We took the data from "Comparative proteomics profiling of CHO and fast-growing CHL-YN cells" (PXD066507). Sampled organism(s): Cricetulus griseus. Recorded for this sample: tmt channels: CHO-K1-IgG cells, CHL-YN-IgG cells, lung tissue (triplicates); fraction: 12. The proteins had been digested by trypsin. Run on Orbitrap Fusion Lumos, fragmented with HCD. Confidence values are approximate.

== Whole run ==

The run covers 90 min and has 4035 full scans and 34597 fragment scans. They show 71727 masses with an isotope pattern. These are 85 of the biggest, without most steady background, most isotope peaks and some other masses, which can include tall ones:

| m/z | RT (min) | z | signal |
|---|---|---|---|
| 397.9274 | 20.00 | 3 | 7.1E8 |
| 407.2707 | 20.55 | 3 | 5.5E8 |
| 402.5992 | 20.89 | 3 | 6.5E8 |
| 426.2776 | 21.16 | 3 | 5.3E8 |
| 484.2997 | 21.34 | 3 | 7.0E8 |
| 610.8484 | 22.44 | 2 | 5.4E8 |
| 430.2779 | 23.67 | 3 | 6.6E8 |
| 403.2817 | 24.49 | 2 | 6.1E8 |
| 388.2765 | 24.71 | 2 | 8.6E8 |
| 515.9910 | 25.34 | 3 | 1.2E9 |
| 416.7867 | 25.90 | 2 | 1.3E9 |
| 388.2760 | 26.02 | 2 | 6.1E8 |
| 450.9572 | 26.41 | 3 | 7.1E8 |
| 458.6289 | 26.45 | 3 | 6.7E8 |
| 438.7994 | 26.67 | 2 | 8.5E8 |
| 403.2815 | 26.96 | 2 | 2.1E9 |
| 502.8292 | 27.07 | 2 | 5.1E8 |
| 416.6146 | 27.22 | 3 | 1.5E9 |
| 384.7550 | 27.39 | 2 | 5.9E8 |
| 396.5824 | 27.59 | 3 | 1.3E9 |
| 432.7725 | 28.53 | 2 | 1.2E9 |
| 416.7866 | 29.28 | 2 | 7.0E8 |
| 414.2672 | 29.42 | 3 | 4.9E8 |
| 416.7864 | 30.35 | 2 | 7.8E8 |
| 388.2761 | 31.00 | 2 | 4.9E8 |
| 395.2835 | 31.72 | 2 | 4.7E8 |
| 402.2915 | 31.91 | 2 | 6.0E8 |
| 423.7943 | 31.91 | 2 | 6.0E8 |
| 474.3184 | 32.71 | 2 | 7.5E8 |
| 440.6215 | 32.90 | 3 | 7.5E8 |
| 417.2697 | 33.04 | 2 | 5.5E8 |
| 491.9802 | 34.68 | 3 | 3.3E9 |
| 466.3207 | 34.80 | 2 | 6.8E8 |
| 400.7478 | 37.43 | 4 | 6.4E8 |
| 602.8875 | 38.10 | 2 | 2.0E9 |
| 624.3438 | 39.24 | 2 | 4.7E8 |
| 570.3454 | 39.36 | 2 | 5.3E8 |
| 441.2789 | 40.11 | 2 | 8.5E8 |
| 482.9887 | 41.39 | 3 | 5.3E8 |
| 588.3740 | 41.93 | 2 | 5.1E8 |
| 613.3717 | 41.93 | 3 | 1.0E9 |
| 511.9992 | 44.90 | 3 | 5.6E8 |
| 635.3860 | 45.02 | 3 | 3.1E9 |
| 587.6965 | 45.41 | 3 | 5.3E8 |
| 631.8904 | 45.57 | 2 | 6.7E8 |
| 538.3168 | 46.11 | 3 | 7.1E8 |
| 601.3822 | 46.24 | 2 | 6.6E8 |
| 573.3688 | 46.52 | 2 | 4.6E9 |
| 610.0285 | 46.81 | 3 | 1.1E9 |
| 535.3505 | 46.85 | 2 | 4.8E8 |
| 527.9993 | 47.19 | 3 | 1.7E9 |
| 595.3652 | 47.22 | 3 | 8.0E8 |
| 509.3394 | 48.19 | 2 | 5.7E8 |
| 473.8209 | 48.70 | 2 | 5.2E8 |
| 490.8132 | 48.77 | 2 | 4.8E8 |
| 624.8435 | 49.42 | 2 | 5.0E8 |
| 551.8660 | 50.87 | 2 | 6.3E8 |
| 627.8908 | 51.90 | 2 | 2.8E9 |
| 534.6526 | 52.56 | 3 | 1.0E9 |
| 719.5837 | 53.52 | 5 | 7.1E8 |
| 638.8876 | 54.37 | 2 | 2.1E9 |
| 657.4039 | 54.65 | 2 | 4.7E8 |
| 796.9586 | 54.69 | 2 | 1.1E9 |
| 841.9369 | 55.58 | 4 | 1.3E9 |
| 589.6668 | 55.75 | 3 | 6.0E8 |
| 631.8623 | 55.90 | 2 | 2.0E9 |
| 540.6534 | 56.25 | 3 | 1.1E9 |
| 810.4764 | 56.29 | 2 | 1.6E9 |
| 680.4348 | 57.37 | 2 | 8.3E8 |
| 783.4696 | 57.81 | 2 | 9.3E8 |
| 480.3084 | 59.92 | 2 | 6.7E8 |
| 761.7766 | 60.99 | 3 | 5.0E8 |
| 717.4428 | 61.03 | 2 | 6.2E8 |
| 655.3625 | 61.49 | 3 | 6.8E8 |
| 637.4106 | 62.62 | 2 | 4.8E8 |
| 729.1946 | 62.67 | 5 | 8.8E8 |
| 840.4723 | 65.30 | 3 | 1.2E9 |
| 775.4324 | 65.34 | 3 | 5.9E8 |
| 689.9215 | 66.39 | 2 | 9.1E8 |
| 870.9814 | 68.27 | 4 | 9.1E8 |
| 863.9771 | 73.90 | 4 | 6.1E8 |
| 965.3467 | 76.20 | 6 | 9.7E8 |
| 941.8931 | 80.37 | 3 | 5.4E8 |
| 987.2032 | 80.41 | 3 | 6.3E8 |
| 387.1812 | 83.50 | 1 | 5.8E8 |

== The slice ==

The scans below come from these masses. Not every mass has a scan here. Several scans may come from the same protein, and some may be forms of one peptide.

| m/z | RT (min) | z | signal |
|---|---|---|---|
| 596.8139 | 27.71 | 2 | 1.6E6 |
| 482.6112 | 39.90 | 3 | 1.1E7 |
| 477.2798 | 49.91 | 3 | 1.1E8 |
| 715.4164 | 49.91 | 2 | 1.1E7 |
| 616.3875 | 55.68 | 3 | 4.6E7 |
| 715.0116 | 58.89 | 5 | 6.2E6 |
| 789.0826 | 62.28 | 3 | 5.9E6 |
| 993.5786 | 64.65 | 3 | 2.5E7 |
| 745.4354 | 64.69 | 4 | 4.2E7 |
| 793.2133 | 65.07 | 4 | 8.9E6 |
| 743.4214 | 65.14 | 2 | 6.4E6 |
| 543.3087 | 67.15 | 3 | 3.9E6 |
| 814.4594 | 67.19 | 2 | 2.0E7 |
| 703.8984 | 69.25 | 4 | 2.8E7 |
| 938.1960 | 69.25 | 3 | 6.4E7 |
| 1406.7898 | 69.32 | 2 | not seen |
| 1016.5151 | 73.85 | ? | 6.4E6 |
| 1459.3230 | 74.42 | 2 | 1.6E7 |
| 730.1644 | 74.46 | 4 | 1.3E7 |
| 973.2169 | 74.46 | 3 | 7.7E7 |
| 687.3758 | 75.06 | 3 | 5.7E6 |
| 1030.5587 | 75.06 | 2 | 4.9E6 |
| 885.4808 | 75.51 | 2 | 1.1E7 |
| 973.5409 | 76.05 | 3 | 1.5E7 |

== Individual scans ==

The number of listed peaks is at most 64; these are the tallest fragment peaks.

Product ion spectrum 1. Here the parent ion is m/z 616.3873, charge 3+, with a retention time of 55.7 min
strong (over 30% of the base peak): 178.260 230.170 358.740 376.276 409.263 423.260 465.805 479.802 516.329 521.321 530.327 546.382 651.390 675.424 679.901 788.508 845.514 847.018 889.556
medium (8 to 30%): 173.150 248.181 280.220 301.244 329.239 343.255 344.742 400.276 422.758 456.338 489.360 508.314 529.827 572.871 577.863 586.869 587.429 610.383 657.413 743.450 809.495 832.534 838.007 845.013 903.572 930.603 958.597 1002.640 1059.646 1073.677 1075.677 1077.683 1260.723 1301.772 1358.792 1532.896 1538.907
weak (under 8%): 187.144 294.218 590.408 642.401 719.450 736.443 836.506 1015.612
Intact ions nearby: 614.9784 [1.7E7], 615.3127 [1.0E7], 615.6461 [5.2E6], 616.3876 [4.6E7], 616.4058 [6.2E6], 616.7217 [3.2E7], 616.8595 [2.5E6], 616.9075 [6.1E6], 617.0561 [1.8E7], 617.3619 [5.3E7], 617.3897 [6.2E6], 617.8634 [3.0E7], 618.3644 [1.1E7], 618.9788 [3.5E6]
What it could be:
  (tmt)-K(tmt)EELTLEGIK(tmt) (confident, 99%)
Fragment matches: 230.170 = tag ion, 294.218 = b(1) 2+, 358.740 = b(2) 2+, 376.276 = y(1), 423.260 = b(3) 2+, 479.802 = b(4) 2+, 489.360 = y(2), 521.321 = b(5)-H2O 2+, 530.327 = b(5) 2+, 546.382 = y(3), 577.863 = b(6)-H2O 2+, 586.869 = b(6) 2+, 587.429 = b(1), 610.383 = precursor-H2O 3+, 651.390 = b(7) 2+, 657.413 = y(4)-H2O, 675.424 = y(4), 679.901 = b(8) 2+, 736.443 = b(9) 2+, 788.508 = y(5), 845.514 = b(3), 889.556 = y(6), 930.603 = a(4), 958.597 = b(4), 1002.640 = y(7), 1059.646 = b(5), 1260.723 = y(9), 1301.772 = b(7), 1358.792 = b(8)

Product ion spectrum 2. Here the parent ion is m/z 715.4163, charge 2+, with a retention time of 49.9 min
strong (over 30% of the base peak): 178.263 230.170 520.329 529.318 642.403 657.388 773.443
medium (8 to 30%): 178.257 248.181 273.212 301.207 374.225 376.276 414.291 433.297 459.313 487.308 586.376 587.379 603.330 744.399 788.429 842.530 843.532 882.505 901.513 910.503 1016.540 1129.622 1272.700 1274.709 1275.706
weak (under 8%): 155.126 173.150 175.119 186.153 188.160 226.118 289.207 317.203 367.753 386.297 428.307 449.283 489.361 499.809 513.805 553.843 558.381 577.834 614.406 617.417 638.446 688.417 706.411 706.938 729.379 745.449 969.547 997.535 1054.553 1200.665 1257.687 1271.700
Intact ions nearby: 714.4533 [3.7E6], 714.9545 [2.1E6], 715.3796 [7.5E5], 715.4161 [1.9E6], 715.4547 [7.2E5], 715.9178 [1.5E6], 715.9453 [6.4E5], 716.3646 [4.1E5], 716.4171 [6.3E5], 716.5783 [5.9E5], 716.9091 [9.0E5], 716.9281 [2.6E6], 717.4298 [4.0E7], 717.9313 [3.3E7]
What it could be:
  (tmt)-ALDLMHSGK(tmt) (confident, 99%)
Fragment matches: 230.170 = tag ion, 273.212 = a(1), 301.207 = b(1), 376.276 = y(1), 386.297 = a(2), 414.291 = b(2), 433.297 = y(2), 520.329 = y(3), 529.318 = b(3), 614.406 = a(4), 642.403 = b(4), 657.388 = y(4), 706.411 = precursor-H2O 2+, 745.449 = a(5), 773.443 = b(5), 788.429 = y(5), 882.505 = a(6), 901.513 = y(6), 910.503 = b(6), 997.535 = b(7), 1016.540 = y(7), 1054.553 = b(8), 1129.622 = y(8)
Apparently also in the isolation window: (tmt)-SGLVPQQIK(tmt)/2 at m/z 714.45, with 374.225 = b(2), 487.308 = b(3), 489.361 = y(2), 586.376 = b(4), 617.417 = y(3), 842.530 = y(5)

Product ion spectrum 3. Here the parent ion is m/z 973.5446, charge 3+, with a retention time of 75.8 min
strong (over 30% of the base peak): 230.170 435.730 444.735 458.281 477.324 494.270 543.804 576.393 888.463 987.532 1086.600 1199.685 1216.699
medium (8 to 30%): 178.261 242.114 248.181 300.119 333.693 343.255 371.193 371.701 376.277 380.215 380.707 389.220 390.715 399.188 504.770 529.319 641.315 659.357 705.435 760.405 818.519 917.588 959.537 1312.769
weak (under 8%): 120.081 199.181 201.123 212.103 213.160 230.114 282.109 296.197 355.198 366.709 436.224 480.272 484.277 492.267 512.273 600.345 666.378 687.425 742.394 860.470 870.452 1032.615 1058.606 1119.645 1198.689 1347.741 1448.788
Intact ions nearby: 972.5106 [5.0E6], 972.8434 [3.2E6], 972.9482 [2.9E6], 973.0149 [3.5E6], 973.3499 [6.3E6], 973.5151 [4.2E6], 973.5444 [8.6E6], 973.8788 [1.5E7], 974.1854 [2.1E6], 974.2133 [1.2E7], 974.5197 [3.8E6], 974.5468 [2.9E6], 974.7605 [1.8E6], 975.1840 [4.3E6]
What it could be:
  (tmt)-LN(deam)SNTQVVLLSATMPSDVLEVTK(tmt) (fairly confident, 95%)
Fragment matches: 201.123 = internal LS, 212.103 = internal TQ-H2O, 213.160 = internal VL, 230.114 = internal TQ, 230.170 = tag ion, 282.109 = internal PSD-H2O, 300.119 = internal PSD, 343.255 = b(1), 376.277 = y(1), 399.188 = internal PSDV, 458.281 = b(2), 477.324 = y(2), 512.273 = internal PSDVL, 576.393 = y(3), 600.345 = y(9)-NH3 2+, 641.315 = internal PSDVLE, 659.357 = b(4), 687.425 = y(4)-H2O, 705.435 = y(4), 742.394 = b(5)-H2O, 760.405 = b(5), 818.519 = y(5), 860.470 = y(14) 2+, 870.452 = b(6)-H2O, 888.463 = b(6), 917.588 = y(6), 959.537 = a(7), 987.532 = b(7), 1032.615 = y(7), 1058.606 = a(8), 1086.600 = b(8), 1119.645 = y(8), 1198.689 = y(9)-H2O, 1199.685 = b(9), 1216.699 = y(9), 1312.769 = b(10), 1347.741 = y(10), 1448.788 = y(11)

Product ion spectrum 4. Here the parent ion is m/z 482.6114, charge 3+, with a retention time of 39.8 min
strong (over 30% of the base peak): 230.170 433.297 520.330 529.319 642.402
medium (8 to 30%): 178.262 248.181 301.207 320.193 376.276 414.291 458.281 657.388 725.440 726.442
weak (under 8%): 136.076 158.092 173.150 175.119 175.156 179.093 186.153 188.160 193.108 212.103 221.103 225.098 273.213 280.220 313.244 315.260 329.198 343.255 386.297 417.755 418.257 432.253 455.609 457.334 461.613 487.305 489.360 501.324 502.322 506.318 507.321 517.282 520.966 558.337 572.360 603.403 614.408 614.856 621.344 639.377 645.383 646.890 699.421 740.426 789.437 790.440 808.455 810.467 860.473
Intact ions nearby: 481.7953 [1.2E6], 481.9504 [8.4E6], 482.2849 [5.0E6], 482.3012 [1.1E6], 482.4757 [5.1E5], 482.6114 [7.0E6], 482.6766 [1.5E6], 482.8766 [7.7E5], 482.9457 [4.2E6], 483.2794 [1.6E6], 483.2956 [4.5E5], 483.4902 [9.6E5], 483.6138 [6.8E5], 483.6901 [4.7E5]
Compared with scan 2, the neutral mass is about 15.99 Da heavier. The peaks in common include that scan's b(1), b(2), b(3), b(4), y(1), y(2), y(3) and y(4). Shifted by that mass: that scan's b(5) to 789.437.
What it could be:
  (tmt)-ALDLM(ox)HSGK(tmt) (confident, 99%)
Fragment matches: 225.098 = internal HS, 230.170 = tag ion, 273.213 = a(1), 301.207 = b(1), 320.193 = y(4)-H2O 2+, 329.198 = y(4) 2+, 376.276 = y(1), 386.297 = a(2), 414.291 = b(2), 433.297 = y(2), 501.324 = a(3), 502.322 = y(3)-H2O, 520.330 = y(3), 529.319 = b(3), 614.408 = a(4), 639.377 = y(4)-H2O, 642.402 = b(4), 657.388 = y(4), 725.440 = b(5)-CH4SO, 740.426 = y(5)-CH4SO, 789.437 = b(5)

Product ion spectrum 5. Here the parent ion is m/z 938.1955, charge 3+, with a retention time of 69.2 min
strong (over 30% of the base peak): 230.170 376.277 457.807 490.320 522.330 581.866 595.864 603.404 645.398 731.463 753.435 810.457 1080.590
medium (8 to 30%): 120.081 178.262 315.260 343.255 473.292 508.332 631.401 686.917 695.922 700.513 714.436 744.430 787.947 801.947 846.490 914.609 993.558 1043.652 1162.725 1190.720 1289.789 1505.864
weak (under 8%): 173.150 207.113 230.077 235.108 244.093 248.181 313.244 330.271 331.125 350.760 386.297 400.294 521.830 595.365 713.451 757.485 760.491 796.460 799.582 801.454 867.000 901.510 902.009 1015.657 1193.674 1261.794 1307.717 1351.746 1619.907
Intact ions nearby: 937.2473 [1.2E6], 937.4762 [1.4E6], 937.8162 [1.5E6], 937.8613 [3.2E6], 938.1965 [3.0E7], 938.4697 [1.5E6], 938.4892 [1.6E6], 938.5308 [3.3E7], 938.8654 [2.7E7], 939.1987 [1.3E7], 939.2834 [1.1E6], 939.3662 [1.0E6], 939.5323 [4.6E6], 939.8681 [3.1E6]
What it could be:
  (tmt)-IK(tmt)VDEFVTDNLSFDQINK(tmt) (confident, 99%)
Fragment matches: 120.081 = immonium F, 207.113 = internal SF-CO, 230.077 = internal DN, 230.170 = tag ion, 235.108 = internal SF, 244.093 = internal DQ, 315.260 = a(1), 331.125 = internal TDN, 343.255 = b(1), 350.760 = b(2) 2+, 376.277 = y(1), 400.294 = b(3) 2+, 457.807 = b(4) 2+, 473.292 = y(2)-NH3, 490.320 = y(2), 522.330 = b(5) 2+, 595.864 = b(6) 2+, 603.404 = y(3), 645.398 = b(7) 2+, 686.917 = b(8)-H2O 2+, 695.922 = b(8) 2+, 700.513 = b(2), 713.451 = y(4)-H2O, 714.436 = y(4)-NH3, 731.463 = y(4), 744.430 = b(9)-H2O 2+, 753.435 = b(9) 2+, 799.582 = b(3), 801.454 = b(10)-H2O 2+, 801.947 = b(10)-NH3 2+, 810.457 = b(10) 2+, 846.490 = y(5), 867.000 = b(11) 2+, 901.510 = b(12)-H2O 2+, 902.009 = b(12)-NH3 2+, 914.609 = b(4), 993.558 = y(6), 1015.657 = a(5), 1043.652 = b(5), 1080.590 = y(7), 1162.725 = a(6), 1190.720 = b(6), 1193.674 = y(8), 1261.794 = a(7), 1289.789 = b(7), 1307.717 = y(9), 1505.864 = b(9), 1619.907 = b(10)

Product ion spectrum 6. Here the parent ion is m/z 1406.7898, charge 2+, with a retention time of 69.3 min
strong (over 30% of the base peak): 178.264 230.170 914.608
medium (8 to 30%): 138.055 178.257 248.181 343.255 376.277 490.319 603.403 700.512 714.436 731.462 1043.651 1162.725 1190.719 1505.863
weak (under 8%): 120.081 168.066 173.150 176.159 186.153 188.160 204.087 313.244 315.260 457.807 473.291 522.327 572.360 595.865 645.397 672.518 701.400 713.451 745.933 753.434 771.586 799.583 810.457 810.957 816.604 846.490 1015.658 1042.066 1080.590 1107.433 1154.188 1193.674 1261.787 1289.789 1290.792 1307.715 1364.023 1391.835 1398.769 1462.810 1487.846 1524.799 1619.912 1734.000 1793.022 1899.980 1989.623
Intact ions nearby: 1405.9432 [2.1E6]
The same neutral mass as scan 5, at another charge and at about the same time. Shared peaks include scan 5's y(1), y(2), y(3), y(4), y(5), y(7), y(8) and y(9).
What it could be:
  (tmt)-IK(tmt)VDEFVTDNLSFDQINK(tmt) (confident, 99%)
Fragment matches: 120.081 = immonium F, 230.170 = tag ion, 315.260 = a(1), 343.255 = b(1), 376.277 = y(1), 473.291 = y(2)-NH3, 490.319 = y(2), 572.360 = internal K(tmt)VD, 603.403 = y(3), 672.518 = a(2), 700.512 = b(2), 701.400 = internal K(tmt)VDE, 713.451 = y(4)-H2O, 714.436 = y(4)-NH3, 731.462 = y(4), 753.434 = b(9) 2+, 771.586 = a(3), 799.583 = b(3), 810.457 = b(10) 2+, 810.957 = b(10) 2+ iso1, 846.490 = y(5), 914.608 = b(4), 1015.658 = a(5), 1043.651 = b(5), 1080.590 = y(7), 1162.725 = a(6), 1190.719 = b(6), 1193.674 = y(8), 1261.787 = a(7), 1289.789 = b(7), 1290.792 = b(7) iso1, 1307.715 = y(9), 1487.846 = b(9)-H2O, 1505.863 = b(9), 1619.912 = b(10)

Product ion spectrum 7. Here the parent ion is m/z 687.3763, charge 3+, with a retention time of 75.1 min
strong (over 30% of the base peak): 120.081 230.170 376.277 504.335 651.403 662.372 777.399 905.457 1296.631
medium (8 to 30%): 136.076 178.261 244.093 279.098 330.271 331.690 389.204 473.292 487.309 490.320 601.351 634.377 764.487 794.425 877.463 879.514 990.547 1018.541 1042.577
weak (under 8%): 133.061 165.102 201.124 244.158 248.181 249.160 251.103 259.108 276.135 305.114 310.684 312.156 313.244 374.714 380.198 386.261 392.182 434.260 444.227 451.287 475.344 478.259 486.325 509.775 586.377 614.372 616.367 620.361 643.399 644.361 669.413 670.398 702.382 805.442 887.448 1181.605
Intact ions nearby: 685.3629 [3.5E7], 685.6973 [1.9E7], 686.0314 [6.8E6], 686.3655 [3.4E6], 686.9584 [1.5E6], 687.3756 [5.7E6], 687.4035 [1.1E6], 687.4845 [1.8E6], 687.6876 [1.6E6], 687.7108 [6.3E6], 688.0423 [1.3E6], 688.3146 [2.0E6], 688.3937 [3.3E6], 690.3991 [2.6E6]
What it could be:
  (tmt)-GFK(succ)DQIYDIFQK(tmt) (fairly confident, 90%)
Fragment matches: 120.081 = immonium F, 136.076 = immonium Y, 230.170 = tag ion, 244.093 = internal DQ, 244.158 = y(2)-NH3 2+, 251.103 = internal YD-CO, 276.135 = internal FQ, 279.098 = internal YD, 331.690 = b(3) 2+, 376.277 = y(1), 380.198 = b(4)-H2O 2+, 389.204 = b(4) 2+, 392.182 = internal IYD, 434.260 = b(2), 444.227 = b(5)-H2O 2+, 486.325 = y(2)-H2O, 487.309 = y(2)-NH3, 504.335 = y(2), 509.775 = b(6) 2+, 634.377 = a(3), 644.361 = b(3)-H2O, 651.403 = y(3), 662.372 = b(3), 764.487 = y(4), 777.399 = b(4), 877.463 = a(5), 879.514 = y(5), 887.448 = b(5)-H2O, 905.457 = b(5), 990.547 = a(6), 1018.541 = b(6), 1042.577 = y(6), 1181.605 = b(7), 1296.631 = b(8)

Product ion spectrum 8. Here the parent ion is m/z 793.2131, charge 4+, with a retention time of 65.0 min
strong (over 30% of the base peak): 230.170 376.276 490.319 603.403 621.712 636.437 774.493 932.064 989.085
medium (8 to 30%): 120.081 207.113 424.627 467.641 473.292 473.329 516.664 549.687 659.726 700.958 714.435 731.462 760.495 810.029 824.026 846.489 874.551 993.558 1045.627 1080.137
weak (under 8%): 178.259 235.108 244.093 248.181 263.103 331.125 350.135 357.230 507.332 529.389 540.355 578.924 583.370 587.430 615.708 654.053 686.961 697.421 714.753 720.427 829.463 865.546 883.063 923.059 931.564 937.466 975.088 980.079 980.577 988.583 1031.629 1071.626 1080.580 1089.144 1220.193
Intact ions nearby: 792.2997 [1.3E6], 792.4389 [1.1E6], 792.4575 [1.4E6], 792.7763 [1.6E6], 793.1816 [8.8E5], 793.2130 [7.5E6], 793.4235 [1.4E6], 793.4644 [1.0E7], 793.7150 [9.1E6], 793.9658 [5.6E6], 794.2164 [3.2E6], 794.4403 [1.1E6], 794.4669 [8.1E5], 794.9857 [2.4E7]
Compared with scan 6, this peptide measures about 357.26 Da heavier. Recurring here: scan 6's y(1), y(2), y(3), y(4), y(5) and y(7). Shifted by that mass, divided by the ion's charge: scan 6's b(9) 2+ to 932.064 (b(10) 2+ here), b(10) 2+ to 989.085 (b(11) 2+ here).
What it could be:
  (tmt)-K(tmt)IK(tmt)VDEFVTDNLSFDQINK(tmt) (confident, 99%)
Fragment matches: 120.081 = immonium F, 207.113 = internal SF-CO, 230.170 = tag ion, 235.108 = internal SF, 244.093 = internal DQ, 263.103 = internal FD, 331.125 = internal TDN, 350.135 = internal SFD, 376.276 = y(1), 424.627 = b(5) 3+, 467.641 = b(6) 3+, 473.292 = y(2)-NH3, 490.319 = y(2), 516.664 = b(7) 3+, 529.389 = b(3) 2+, 549.687 = b(8) 3+, 578.924 = b(4) 2+, 583.370 = b(9) 3+, 587.430 = b(1), 603.403 = y(3), 621.712 = b(10) 3+, 636.437 = b(5) 2+, 659.726 = b(11) 3+, 697.421 = b(12) 3+, 700.958 = b(6) 2+, 714.435 = y(4)-NH3, 731.462 = y(4), 774.493 = b(7) 2+, 824.026 = b(8) 2+, 829.463 = y(5)-NH3, 846.489 = y(5), 865.546 = b(9)-H2O 2+, 874.551 = b(9) 2+, 923.059 = b(10)-H2O 2+, 932.064 = b(10) 2+, 980.079 = b(11)-H2O 2+, 980.577 = b(11)-NH3 2+, 989.085 = b(11) 2+, 993.558 = y(6), 1045.627 = b(12) 2+, 1080.137 = b(13)-H2O 2+, 1080.580 = y(7), 1089.144 = b(13) 2+, 1220.193 = b(15) 2+

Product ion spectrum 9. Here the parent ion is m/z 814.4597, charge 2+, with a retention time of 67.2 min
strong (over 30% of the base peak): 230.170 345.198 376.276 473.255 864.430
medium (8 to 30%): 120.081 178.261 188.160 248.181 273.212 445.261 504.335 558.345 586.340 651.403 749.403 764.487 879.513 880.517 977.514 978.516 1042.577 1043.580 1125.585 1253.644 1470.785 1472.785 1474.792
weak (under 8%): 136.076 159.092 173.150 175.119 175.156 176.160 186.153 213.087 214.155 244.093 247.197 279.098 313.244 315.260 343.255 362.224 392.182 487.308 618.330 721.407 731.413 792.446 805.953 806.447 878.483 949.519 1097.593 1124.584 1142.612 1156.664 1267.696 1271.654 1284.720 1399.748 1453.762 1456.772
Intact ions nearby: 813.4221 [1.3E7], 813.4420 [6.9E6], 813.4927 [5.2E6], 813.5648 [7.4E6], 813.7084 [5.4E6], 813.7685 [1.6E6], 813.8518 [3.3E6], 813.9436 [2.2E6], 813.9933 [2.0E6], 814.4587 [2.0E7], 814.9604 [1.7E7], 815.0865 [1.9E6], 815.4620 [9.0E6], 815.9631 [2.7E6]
Against scan 7, the neutral mass is about 432.20 Da lighter. Recurring here: scan 7's y(1), y(2), y(3), y(4), y(5) and y(6). Moved by the same mass: that scan's b(4) to 345.198 (b(1) here), b(5) to 473.255 (b(2) here), b(6) to 586.340 (b(3) here), b(7) to 749.403 (b(4) here), b(8) to 864.430 (b(5) here).
What it could be:
  (tmt)-DQIYDIFQK(tmt) (confident, 99%)
Fragment matches: 120.081 = immonium F, 136.076 = immonium Y, 230.170 = tag ion, 279.098 = internal YD, 345.198 = b(1), 376.276 = y(1), 392.182 = internal IYD, 445.261 = a(2), 473.255 = b(2), 487.308 = y(2)-NH3, 504.335 = y(2), 558.345 = a(3), 586.340 = b(3), 651.403 = y(3), 721.407 = a(4), 749.403 = b(4), 764.487 = y(4), 864.430 = b(5), 879.513 = y(5), 949.519 = a(6), 977.514 = b(6), 978.516 = b(6) iso1, 1042.577 = y(6), 1124.584 = b(7)

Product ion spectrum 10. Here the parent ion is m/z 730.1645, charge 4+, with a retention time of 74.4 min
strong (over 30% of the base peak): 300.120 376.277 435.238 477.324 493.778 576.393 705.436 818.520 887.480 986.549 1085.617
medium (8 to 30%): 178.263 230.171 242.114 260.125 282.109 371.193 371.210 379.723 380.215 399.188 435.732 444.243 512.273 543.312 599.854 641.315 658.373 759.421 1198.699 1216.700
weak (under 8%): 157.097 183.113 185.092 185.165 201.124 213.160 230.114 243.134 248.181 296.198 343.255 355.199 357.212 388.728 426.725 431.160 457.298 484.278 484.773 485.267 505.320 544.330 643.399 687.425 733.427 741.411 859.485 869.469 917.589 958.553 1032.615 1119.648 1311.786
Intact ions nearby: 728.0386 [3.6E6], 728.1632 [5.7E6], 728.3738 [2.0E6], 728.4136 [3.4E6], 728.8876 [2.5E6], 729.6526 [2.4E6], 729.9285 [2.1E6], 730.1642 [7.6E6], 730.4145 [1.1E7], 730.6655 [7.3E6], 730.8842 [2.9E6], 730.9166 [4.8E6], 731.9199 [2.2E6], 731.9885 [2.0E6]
Relative to scan 3, this peptide measures about 0.98 Da lighter. Recurring here: scan 3's y(2), y(3), y(4), y(5), y(6), y(7), y(8) and y(9). Moved by the same mass: scan 3's b(2) to 457.298, b(4) to 658.373, b(5) to 759.421, b(6) to 887.480, b(7) to 986.549.
What it could be:
  (tmt)-LNSNTQVVLLSATMPSDVLEVTK(tmt) (confident, 99%)
Fragment matches: 157.097 = internal PS-CO, 183.113 = internal LS-H2O, 185.092 = internal PS, 185.165 = internal VL-CO, 201.124 = internal LS, 213.160 = internal VL, 230.114 = internal TQ, 230.171 = tag ion, 242.114 = internal SAT-H2O, 243.134 = internal LE, 260.125 = internal SAT, 282.109 = internal PSD-H2O, 300.120 = internal PSD, 343.255 = b(1), 376.277 = y(1), 399.188 = internal PSDV, 431.160 = internal MPSD, 457.298 = b(2), 477.324 = y(2), 512.273 = internal PSDVL, 544.330 = b(3), 576.393 = y(3), 599.854 = y(9)-H2O 2+, 641.315 = internal PSDVLE, 658.373 = b(4), 687.425 = y(4)-H2O, 705.436 = y(4), 741.411 = b(5)-H2O, 759.421 = b(5), 818.520 = y(5), 859.485 = a(6), 869.469 = b(6)-H2O, 887.480 = b(6), 917.589 = y(6), 958.553 = a(7), 986.549 = b(7), 1032.615 = y(7), 1085.617 = b(8), 1119.648 = y(8), 1198.699 = b(9), 1216.700 = y(9), 1311.786 = b(10)

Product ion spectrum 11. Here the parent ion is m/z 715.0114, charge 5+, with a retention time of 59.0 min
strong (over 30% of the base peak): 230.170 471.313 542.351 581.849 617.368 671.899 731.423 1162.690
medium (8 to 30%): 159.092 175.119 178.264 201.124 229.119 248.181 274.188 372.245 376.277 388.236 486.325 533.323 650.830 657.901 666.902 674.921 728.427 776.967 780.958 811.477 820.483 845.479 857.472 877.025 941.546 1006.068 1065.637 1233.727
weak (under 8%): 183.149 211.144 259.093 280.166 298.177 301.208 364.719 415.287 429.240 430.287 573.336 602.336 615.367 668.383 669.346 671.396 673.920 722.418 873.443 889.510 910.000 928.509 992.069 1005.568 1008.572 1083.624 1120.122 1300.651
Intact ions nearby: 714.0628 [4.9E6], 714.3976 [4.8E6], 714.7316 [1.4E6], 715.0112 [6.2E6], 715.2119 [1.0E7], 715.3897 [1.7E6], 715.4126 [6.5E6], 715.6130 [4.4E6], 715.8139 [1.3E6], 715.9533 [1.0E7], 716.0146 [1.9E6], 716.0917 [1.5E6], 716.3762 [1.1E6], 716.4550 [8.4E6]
What it could be:
  (tmt)-AAVAWEAGK(tmt)PLSIEEVEVAPPK(tmt)AHEVR (confident, 99%)
Fragment matches: 159.092 = immonium W, 175.119 = y(1), 183.149 = internal PL-CO, 201.124 = internal LS, 211.144 = internal PL, 229.119 = internal EV, 230.170 = tag ion, 259.093 = internal EE, 274.188 = y(2), 280.166 = internal PLS-H2O, 298.177 = internal PLS, 301.208 = b(1), 372.245 = b(2), 388.236 = y(8) 3+, 415.287 = internal GK(tmt), 471.313 = b(3), 486.325 = internal AGK(tmt), 533.323 = y(7) 2+, 542.351 = b(4), 573.336 = y(8)-NH3 2+, 581.849 = y(8) 2+, 615.367 = internal EAGK(tmt), 617.368 = y(9) 2+, 657.901 = y(10)-H2O 2+, 666.902 = y(10) 2+, 669.346 = internal PLSIEE, 671.899 = b(9) 2+, 722.418 = y(11)-H2O 2+, 728.427 = b(5), 731.423 = y(11) 2+, 776.967 = b(11) 2+, 780.958 = y(12) 2+, 811.477 = b(12)-H2O 2+, 820.483 = b(12) 2+, 845.479 = y(13) 2+, 857.472 = b(6), 877.025 = b(13) 2+, 889.510 = internal PPK(tmt)AHE, 910.000 = y(14) 2+, 928.509 = b(7), 941.546 = b(14) 2+, 1006.068 = b(15) 2+, 1065.637 = y(7), 1120.122 = b(17) 2+, 1162.690 = y(8), 1233.727 = y(9)

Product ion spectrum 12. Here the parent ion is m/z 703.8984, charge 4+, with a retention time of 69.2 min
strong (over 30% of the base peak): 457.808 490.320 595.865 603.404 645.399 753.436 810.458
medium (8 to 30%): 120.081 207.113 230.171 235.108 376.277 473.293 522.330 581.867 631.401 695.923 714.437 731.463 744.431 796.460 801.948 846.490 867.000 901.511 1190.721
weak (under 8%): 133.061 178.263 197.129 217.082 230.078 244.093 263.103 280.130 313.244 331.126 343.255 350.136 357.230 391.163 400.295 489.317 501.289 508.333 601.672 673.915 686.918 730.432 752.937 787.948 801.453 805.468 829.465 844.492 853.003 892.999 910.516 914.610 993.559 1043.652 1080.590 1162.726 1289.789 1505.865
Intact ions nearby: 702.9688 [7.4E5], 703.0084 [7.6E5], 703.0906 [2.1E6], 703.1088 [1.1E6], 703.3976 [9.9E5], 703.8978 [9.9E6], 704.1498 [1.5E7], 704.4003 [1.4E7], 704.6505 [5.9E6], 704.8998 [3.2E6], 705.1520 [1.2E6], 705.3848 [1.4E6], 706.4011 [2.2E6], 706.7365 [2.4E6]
Same neutral mass as scan 5, at another charge and at about the same time. The peaks in common include that scan's b(11) 2+, y(1), y(2), y(3), y(4), y(5), y(6) and y(7).
What it could be:
  (tmt)-IK(tmt)VDEFVTDNLSFDQINK(tmt) (confident, 99%)
Fragment matches: 120.081 = immonium F, 207.113 = internal SF-CO, 217.082 = internal TD, 230.078 = internal DN, 230.171 = tag ion, 235.108 = internal SF, 244.093 = internal DQ, 263.103 = internal FD, 331.126 = internal TDN, 343.255 = b(1), 350.136 = internal SFD, 376.277 = y(1), 391.163 = internal FDQ, 400.295 = b(3) 2+, 457.808 = b(4) 2+, 473.293 = y(2)-NH3, 490.320 = y(2), 522.330 = b(5) 2+, 595.865 = b(6) 2+, 603.404 = y(3), 645.399 = b(7) 2+, 686.918 = b(8)-H2O 2+, 695.923 = b(8) 2+, 714.437 = y(4)-NH3, 731.463 = y(4), 744.431 = b(9)-H2O 2+, 753.436 = b(9) 2+, 801.453 = b(10)-H2O 2+, 801.948 = b(10)-NH3 2+, 810.458 = b(10) 2+, 829.465 = y(5)-NH3, 846.490 = y(5), 867.000 = b(11) 2+, 901.511 = b(12)-H2O 2+, 910.516 = b(12) 2+, 914.610 = b(4), 993.559 = y(6), 1043.652 = b(5), 1080.590 = y(7), 1162.726 = a(6), 1190.721 = b(6), 1289.789 = b(7), 1505.865 = b(9)

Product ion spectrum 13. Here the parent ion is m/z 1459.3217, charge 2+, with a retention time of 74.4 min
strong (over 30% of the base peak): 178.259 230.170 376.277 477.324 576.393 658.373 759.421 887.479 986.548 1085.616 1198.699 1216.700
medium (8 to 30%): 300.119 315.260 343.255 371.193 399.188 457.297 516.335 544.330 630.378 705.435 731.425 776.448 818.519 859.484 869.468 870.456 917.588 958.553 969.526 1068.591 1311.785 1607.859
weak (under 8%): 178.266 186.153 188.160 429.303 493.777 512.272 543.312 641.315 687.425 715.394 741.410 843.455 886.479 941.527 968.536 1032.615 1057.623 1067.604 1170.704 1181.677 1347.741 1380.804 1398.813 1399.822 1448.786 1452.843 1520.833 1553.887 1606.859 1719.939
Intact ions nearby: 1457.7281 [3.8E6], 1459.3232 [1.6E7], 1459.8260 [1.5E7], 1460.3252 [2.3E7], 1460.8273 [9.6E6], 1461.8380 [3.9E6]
Same neutral mass as scan 10, in a different charge state and at about the same time. Shared peaks include that scan's y(1), y(2), y(3), y(4), y(5), y(6), y(7) and y(9).
What it could be:
  (tmt)-LNSNTQVVLLSATMPSDVLEVTK(tmt) (confident, 99%)
Fragment matches: 230.170 = tag ion, 300.119 = internal PSD, 315.260 = a(1), 343.255 = b(1), 376.277 = y(1), 399.188 = internal PSDV, 429.303 = a(2), 457.297 = b(2), 477.324 = y(2), 512.272 = internal PSDVL, 516.335 = a(3), 544.330 = b(3), 576.393 = y(3), 630.378 = a(4), 641.315 = internal PSDVLE, 658.373 = b(4), 687.425 = y(4)-H2O, 705.435 = y(4), 731.425 = a(5), 741.410 = b(5)-H2O, 759.421 = b(5), 818.519 = y(5), 859.484 = a(6), 869.468 = b(6)-H2O, 870.456 = b(6)-NH3, 887.479 = b(6), 917.588 = y(6), 958.553 = a(7), 968.536 = b(7)-H2O, 969.526 = b(7)-NH3, 986.548 = b(7), 1032.615 = y(7), 1057.623 = a(8), 1067.604 = b(8)-H2O, 1068.591 = b(8)-NH3, 1085.616 = b(8), 1170.704 = a(9), 1181.677 = b(9)-NH3, 1198.699 = b(9), 1216.700 = y(9), 1311.785 = b(10), 1347.741 = y(10), 1380.804 = b(11)-H2O, 1398.813 = b(11), 1399.822 = b(11) iso1, 1448.786 = y(11), 1553.887 = b(13)-NH3, 1606.859 = y(13), 1607.859 = y(13) iso1, 1719.939 = y(14)

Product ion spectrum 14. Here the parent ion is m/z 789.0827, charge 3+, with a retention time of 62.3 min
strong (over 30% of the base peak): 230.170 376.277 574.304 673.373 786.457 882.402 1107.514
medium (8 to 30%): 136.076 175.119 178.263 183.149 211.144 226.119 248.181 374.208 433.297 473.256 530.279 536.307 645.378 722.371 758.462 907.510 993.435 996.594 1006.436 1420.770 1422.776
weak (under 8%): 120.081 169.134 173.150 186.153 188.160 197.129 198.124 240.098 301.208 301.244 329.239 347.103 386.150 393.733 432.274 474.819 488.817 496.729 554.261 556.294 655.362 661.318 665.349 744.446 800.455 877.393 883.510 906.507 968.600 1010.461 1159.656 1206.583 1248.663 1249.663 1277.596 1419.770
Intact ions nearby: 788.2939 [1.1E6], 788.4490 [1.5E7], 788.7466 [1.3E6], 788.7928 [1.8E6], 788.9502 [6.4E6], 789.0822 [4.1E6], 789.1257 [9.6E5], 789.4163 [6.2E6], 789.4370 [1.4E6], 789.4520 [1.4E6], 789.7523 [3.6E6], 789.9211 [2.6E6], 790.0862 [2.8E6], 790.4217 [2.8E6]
What it could be:
  (tmt)-AGDTVIPLYVPQC(cam)GEC(cam)K(tmt) (confident, 99%)
Fragment matches: 136.076 = immonium Y, 169.134 = internal VP-CO, 183.149 = internal IP-CO, 197.129 = internal VP, 198.124 = internal PQ-CO, 211.144 = internal IP, 226.119 = internal PQ, 230.170 = tag ion, 301.208 = b(1), 347.103 = internal C(cam)GE, 374.208 = internal PLY, 376.277 = y(1), 386.150 = internal PQC(cam), 473.256 = b(3), 496.729 = y(6)-H2O 2+, 536.307 = y(2), 554.261 = y(7) 2+, 556.294 = b(4)-H2O, 574.304 = b(4), 645.378 = a(5), 655.362 = b(5)-H2O, 665.349 = y(3), 673.373 = b(5), 722.371 = y(4), 758.462 = a(6), 786.457 = b(6), 882.402 = y(5), 883.510 = b(7), 968.600 = a(8), 993.435 = y(6)-NH3, 996.594 = b(8), 1010.461 = y(6), 1107.514 = y(7), 1159.656 = b(9), 1206.583 = y(8)

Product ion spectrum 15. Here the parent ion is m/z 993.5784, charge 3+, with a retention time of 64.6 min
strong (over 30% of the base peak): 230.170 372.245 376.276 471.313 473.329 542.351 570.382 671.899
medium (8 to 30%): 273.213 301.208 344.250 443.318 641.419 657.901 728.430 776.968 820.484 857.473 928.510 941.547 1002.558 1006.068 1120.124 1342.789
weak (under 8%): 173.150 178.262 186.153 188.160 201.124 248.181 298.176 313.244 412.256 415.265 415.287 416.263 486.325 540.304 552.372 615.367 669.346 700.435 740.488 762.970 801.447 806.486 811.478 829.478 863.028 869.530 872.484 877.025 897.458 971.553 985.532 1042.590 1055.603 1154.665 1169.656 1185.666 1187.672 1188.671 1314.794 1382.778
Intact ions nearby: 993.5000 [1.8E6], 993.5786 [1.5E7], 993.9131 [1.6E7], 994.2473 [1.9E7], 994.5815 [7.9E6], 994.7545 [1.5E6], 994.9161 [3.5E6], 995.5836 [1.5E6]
Against scan 11, the neutral mass is about 592.31 Da lighter. The peaks in common include that scan's b(7), b(9) 2+, b(11) 2+, b(12) 2+, b(13) 2+, b(14) 2+, b(15) 2+ and b(17) 2+. Moved by the same mass: scan 11's y(7) to 473.329 (y(2) here), y(8) to 570.382 (y(3) here), y(9) to 641.419 (y(4) here).
What it could be:
  (tmt)-AAVAWEAGK(tmt)PLSIEEVEVAPPK(tmt) (confident, 99%)
Fragment matches: 201.124 = internal LS, 230.170 = tag ion, 273.213 = a(1), 298.176 = internal PLS, 301.208 = b(1), 344.250 = a(2), 372.245 = b(2), 376.276 = y(1), 415.287 = internal GK(tmt), 443.318 = a(3), 471.313 = b(3), 473.329 = y(2), 486.325 = internal AGK(tmt), 540.304 = internal PLSIE, 542.351 = b(4), 552.372 = y(3)-H2O, 570.382 = y(3), 615.367 = internal EAGK(tmt), 641.419 = y(4), 669.346 = internal PLSIEE, 671.899 = b(9) 2+, 700.435 = a(5), 728.430 = b(5), 740.488 = y(5), 776.968 = b(11) 2+, 811.478 = b(12)-H2O 2+, 820.484 = b(12) 2+, 829.478 = a(6), 857.473 = b(6), 869.530 = y(6), 877.025 = b(13) 2+, 928.510 = b(7), 941.547 = b(14) 2+, 985.532 = b(8), 1006.068 = b(15) 2+, 1055.603 = b(16) 2+, 1120.124 = b(17) 2+, 1169.656 = b(18) 2+, 1314.794 = a(9), 1342.789 = b(9)

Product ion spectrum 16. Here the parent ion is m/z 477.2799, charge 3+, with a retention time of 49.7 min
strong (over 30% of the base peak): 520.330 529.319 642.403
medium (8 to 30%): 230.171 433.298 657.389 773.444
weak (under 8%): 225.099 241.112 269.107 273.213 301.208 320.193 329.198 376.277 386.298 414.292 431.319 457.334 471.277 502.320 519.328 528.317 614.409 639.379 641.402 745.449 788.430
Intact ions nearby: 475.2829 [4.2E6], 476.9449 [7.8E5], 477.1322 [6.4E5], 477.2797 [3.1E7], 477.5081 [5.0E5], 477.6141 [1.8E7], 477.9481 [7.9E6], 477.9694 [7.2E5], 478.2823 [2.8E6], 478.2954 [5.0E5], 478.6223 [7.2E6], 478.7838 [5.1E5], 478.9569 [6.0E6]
Same neutral mass as scan 2, in a different charge state and at about the same time. The peaks in common include scan 2's b(3), b(4), b(5), y(1), y(2), y(3), y(4) and y(5).
What it could be:
  (tmt)-ALDLMHSGK(tmt) (confident, 99%)
Fragment matches: 225.099 = internal HS, 230.171 = tag ion, 241.112 = internal MH-CO, 269.107 = internal MH, 273.213 = a(1), 301.208 = b(1), 320.193 = y(4)-H2O 2+, 329.198 = y(4) 2+, 376.277 = y(1), 386.298 = a(2), 414.292 = b(2), 433.298 = y(2), 471.277 = precursor-H2O 3+, 502.320 = y(3)-H2O, 520.330 = y(3), 529.319 = b(3), 614.409 = a(4), 639.379 = y(4)-H2O, 642.403 = b(4), 657.389 = y(4), 745.449 = a(5), 773.444 = b(5), 788.430 = y(5)

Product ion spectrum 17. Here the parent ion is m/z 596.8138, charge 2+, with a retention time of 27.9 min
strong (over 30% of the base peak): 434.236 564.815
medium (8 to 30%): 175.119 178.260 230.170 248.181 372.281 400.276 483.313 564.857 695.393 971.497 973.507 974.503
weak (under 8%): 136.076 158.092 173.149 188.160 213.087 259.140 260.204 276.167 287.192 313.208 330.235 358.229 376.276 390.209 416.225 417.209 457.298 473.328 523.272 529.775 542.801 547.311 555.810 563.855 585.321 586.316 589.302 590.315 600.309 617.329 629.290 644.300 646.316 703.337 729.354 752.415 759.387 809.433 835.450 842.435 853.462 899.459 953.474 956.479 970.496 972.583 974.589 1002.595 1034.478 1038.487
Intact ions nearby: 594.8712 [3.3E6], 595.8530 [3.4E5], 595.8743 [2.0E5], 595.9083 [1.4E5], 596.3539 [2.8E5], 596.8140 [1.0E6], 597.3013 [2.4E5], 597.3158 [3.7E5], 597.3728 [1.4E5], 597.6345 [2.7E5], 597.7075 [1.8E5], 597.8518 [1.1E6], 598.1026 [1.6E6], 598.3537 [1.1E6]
What it could be:
  (tmt)-GLM(ox)PDGTTR (confident, 99%)
Fragment matches: 158.092 = y(1)-NH3, 175.119 = y(1), 230.170 = tag ion, 259.140 = y(2)-NH3, 276.167 = y(2), 287.192 = b(1), 372.281 = a(2), 400.276 = b(2), 416.225 = y(4)-H2O, 417.209 = y(4)-NH3, 434.236 = y(4), 483.313 = b(3)-CH4SO, 547.311 = b(3), 564.815 = precursor-CH4SO 2+, 629.290 = y(6)-NH3, 646.316 = y(6), 695.393 = b(5)-CH4SO, 729.354 = y(7)-CH4SO, 752.415 = b(6)-CH4SO, 759.387 = b(5), 842.435 = y(8)-CH4SO, 853.462 = b(7)-CH4SO

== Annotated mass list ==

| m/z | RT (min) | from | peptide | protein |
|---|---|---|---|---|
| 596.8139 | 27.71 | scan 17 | (tmt)-GLM(ox)PDGTTR | Adh5 |
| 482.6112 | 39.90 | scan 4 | (tmt)-ALDLM(ox)HSGK(tmt) | Adh5 |
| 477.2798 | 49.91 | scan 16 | (tmt)-ALDLMHSGK(tmt) | Adh5 |
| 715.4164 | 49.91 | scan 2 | (tmt)-ALDLMHSGK(tmt) | Adh5 |
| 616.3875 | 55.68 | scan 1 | (tmt)-K(tmt)EELTLEGIK(tmt) | a variant or close relative of RNA helicase (A0A8C2LSK1) |
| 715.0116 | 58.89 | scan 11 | (tmt)-AAVAWEAGK(tmt)PLSIEEVEVAPPK(tmt)AHEVR | Adh5 |
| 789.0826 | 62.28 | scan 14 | (tmt)-AGDTVIPLYVPQC(cam)GEC(cam)K(tmt) | Adh5 |
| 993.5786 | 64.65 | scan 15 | (tmt)-AAVAWEAGK(tmt)PLSIEEVEVAPPK(tmt) | Adh5 |
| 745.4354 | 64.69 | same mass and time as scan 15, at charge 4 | (tmt)-AAVAWEAGK(tmt)PLSIEEVEVAPPK(tmt) | Adh5 |
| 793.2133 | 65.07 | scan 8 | (tmt)-K(tmt)IK(tmt)VDEFVTDNLSFDQINK(tmt) | Adh5 |
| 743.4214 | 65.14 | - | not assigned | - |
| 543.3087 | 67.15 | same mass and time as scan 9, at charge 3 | (tmt)-DQIYDIFQK(tmt) | RNA helicase (A0A8C2LSK1) |
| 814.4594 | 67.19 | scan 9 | (tmt)-DQIYDIFQK(tmt) | RNA helicase (A0A8C2LSK1) |
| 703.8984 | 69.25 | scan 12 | (tmt)-IK(tmt)VDEFVTDNLSFDQINK(tmt) | Adh5 |
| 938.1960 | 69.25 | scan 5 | (tmt)-IK(tmt)VDEFVTDNLSFDQINK(tmt) | Adh5 |
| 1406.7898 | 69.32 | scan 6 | (tmt)-IK(tmt)VDEFVTDNLSFDQINK(tmt) | Adh5 |
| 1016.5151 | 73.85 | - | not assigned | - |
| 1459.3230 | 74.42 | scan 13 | (tmt)-LNSNTQVVLLSATMPSDVLEVTK(tmt) | RNA helicase (A0A8C2LSK1) |
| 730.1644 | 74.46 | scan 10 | (tmt)-LNSNTQVVLLSATMPSDVLEVTK(tmt) | RNA helicase (A0A8C2LSK1) |
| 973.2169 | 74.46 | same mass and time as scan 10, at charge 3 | (tmt)-LNSNTQVVLLSATMPSDVLEVTK(tmt) | RNA helicase (A0A8C2LSK1) |
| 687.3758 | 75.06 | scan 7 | (tmt)-GFK(succ)DQIYDIFQK(tmt) | RNA helicase (A0A8C2LSK1) |
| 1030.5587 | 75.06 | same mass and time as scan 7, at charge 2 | (tmt)-GFK(succ)DQIYDIFQK(tmt) | RNA helicase (A0A8C2LSK1) |
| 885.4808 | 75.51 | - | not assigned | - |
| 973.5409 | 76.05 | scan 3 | (tmt)-LN(deam)SNTQVVLLSATMPSDVLEVTK(tmt) | RNA helicase (A0A8C2LSK1) |

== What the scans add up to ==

- Scans 1, 3, 7, 9, 10 and 13: 4 peptides of RNA helicase (LOC100769812, A0A8C2LSK1) or of its close relatives.
- Scans 2, 4, 5, 6, 8, 11, 12, 14, 15, 16 and 17: 7 peptides of S-(hydroxymethyl)glutathione dehydrogenase (Adh5, A0A061ILB4). These scans cover residues 10-36, 85-101, 121-129 and 339-366 of its 374 residues.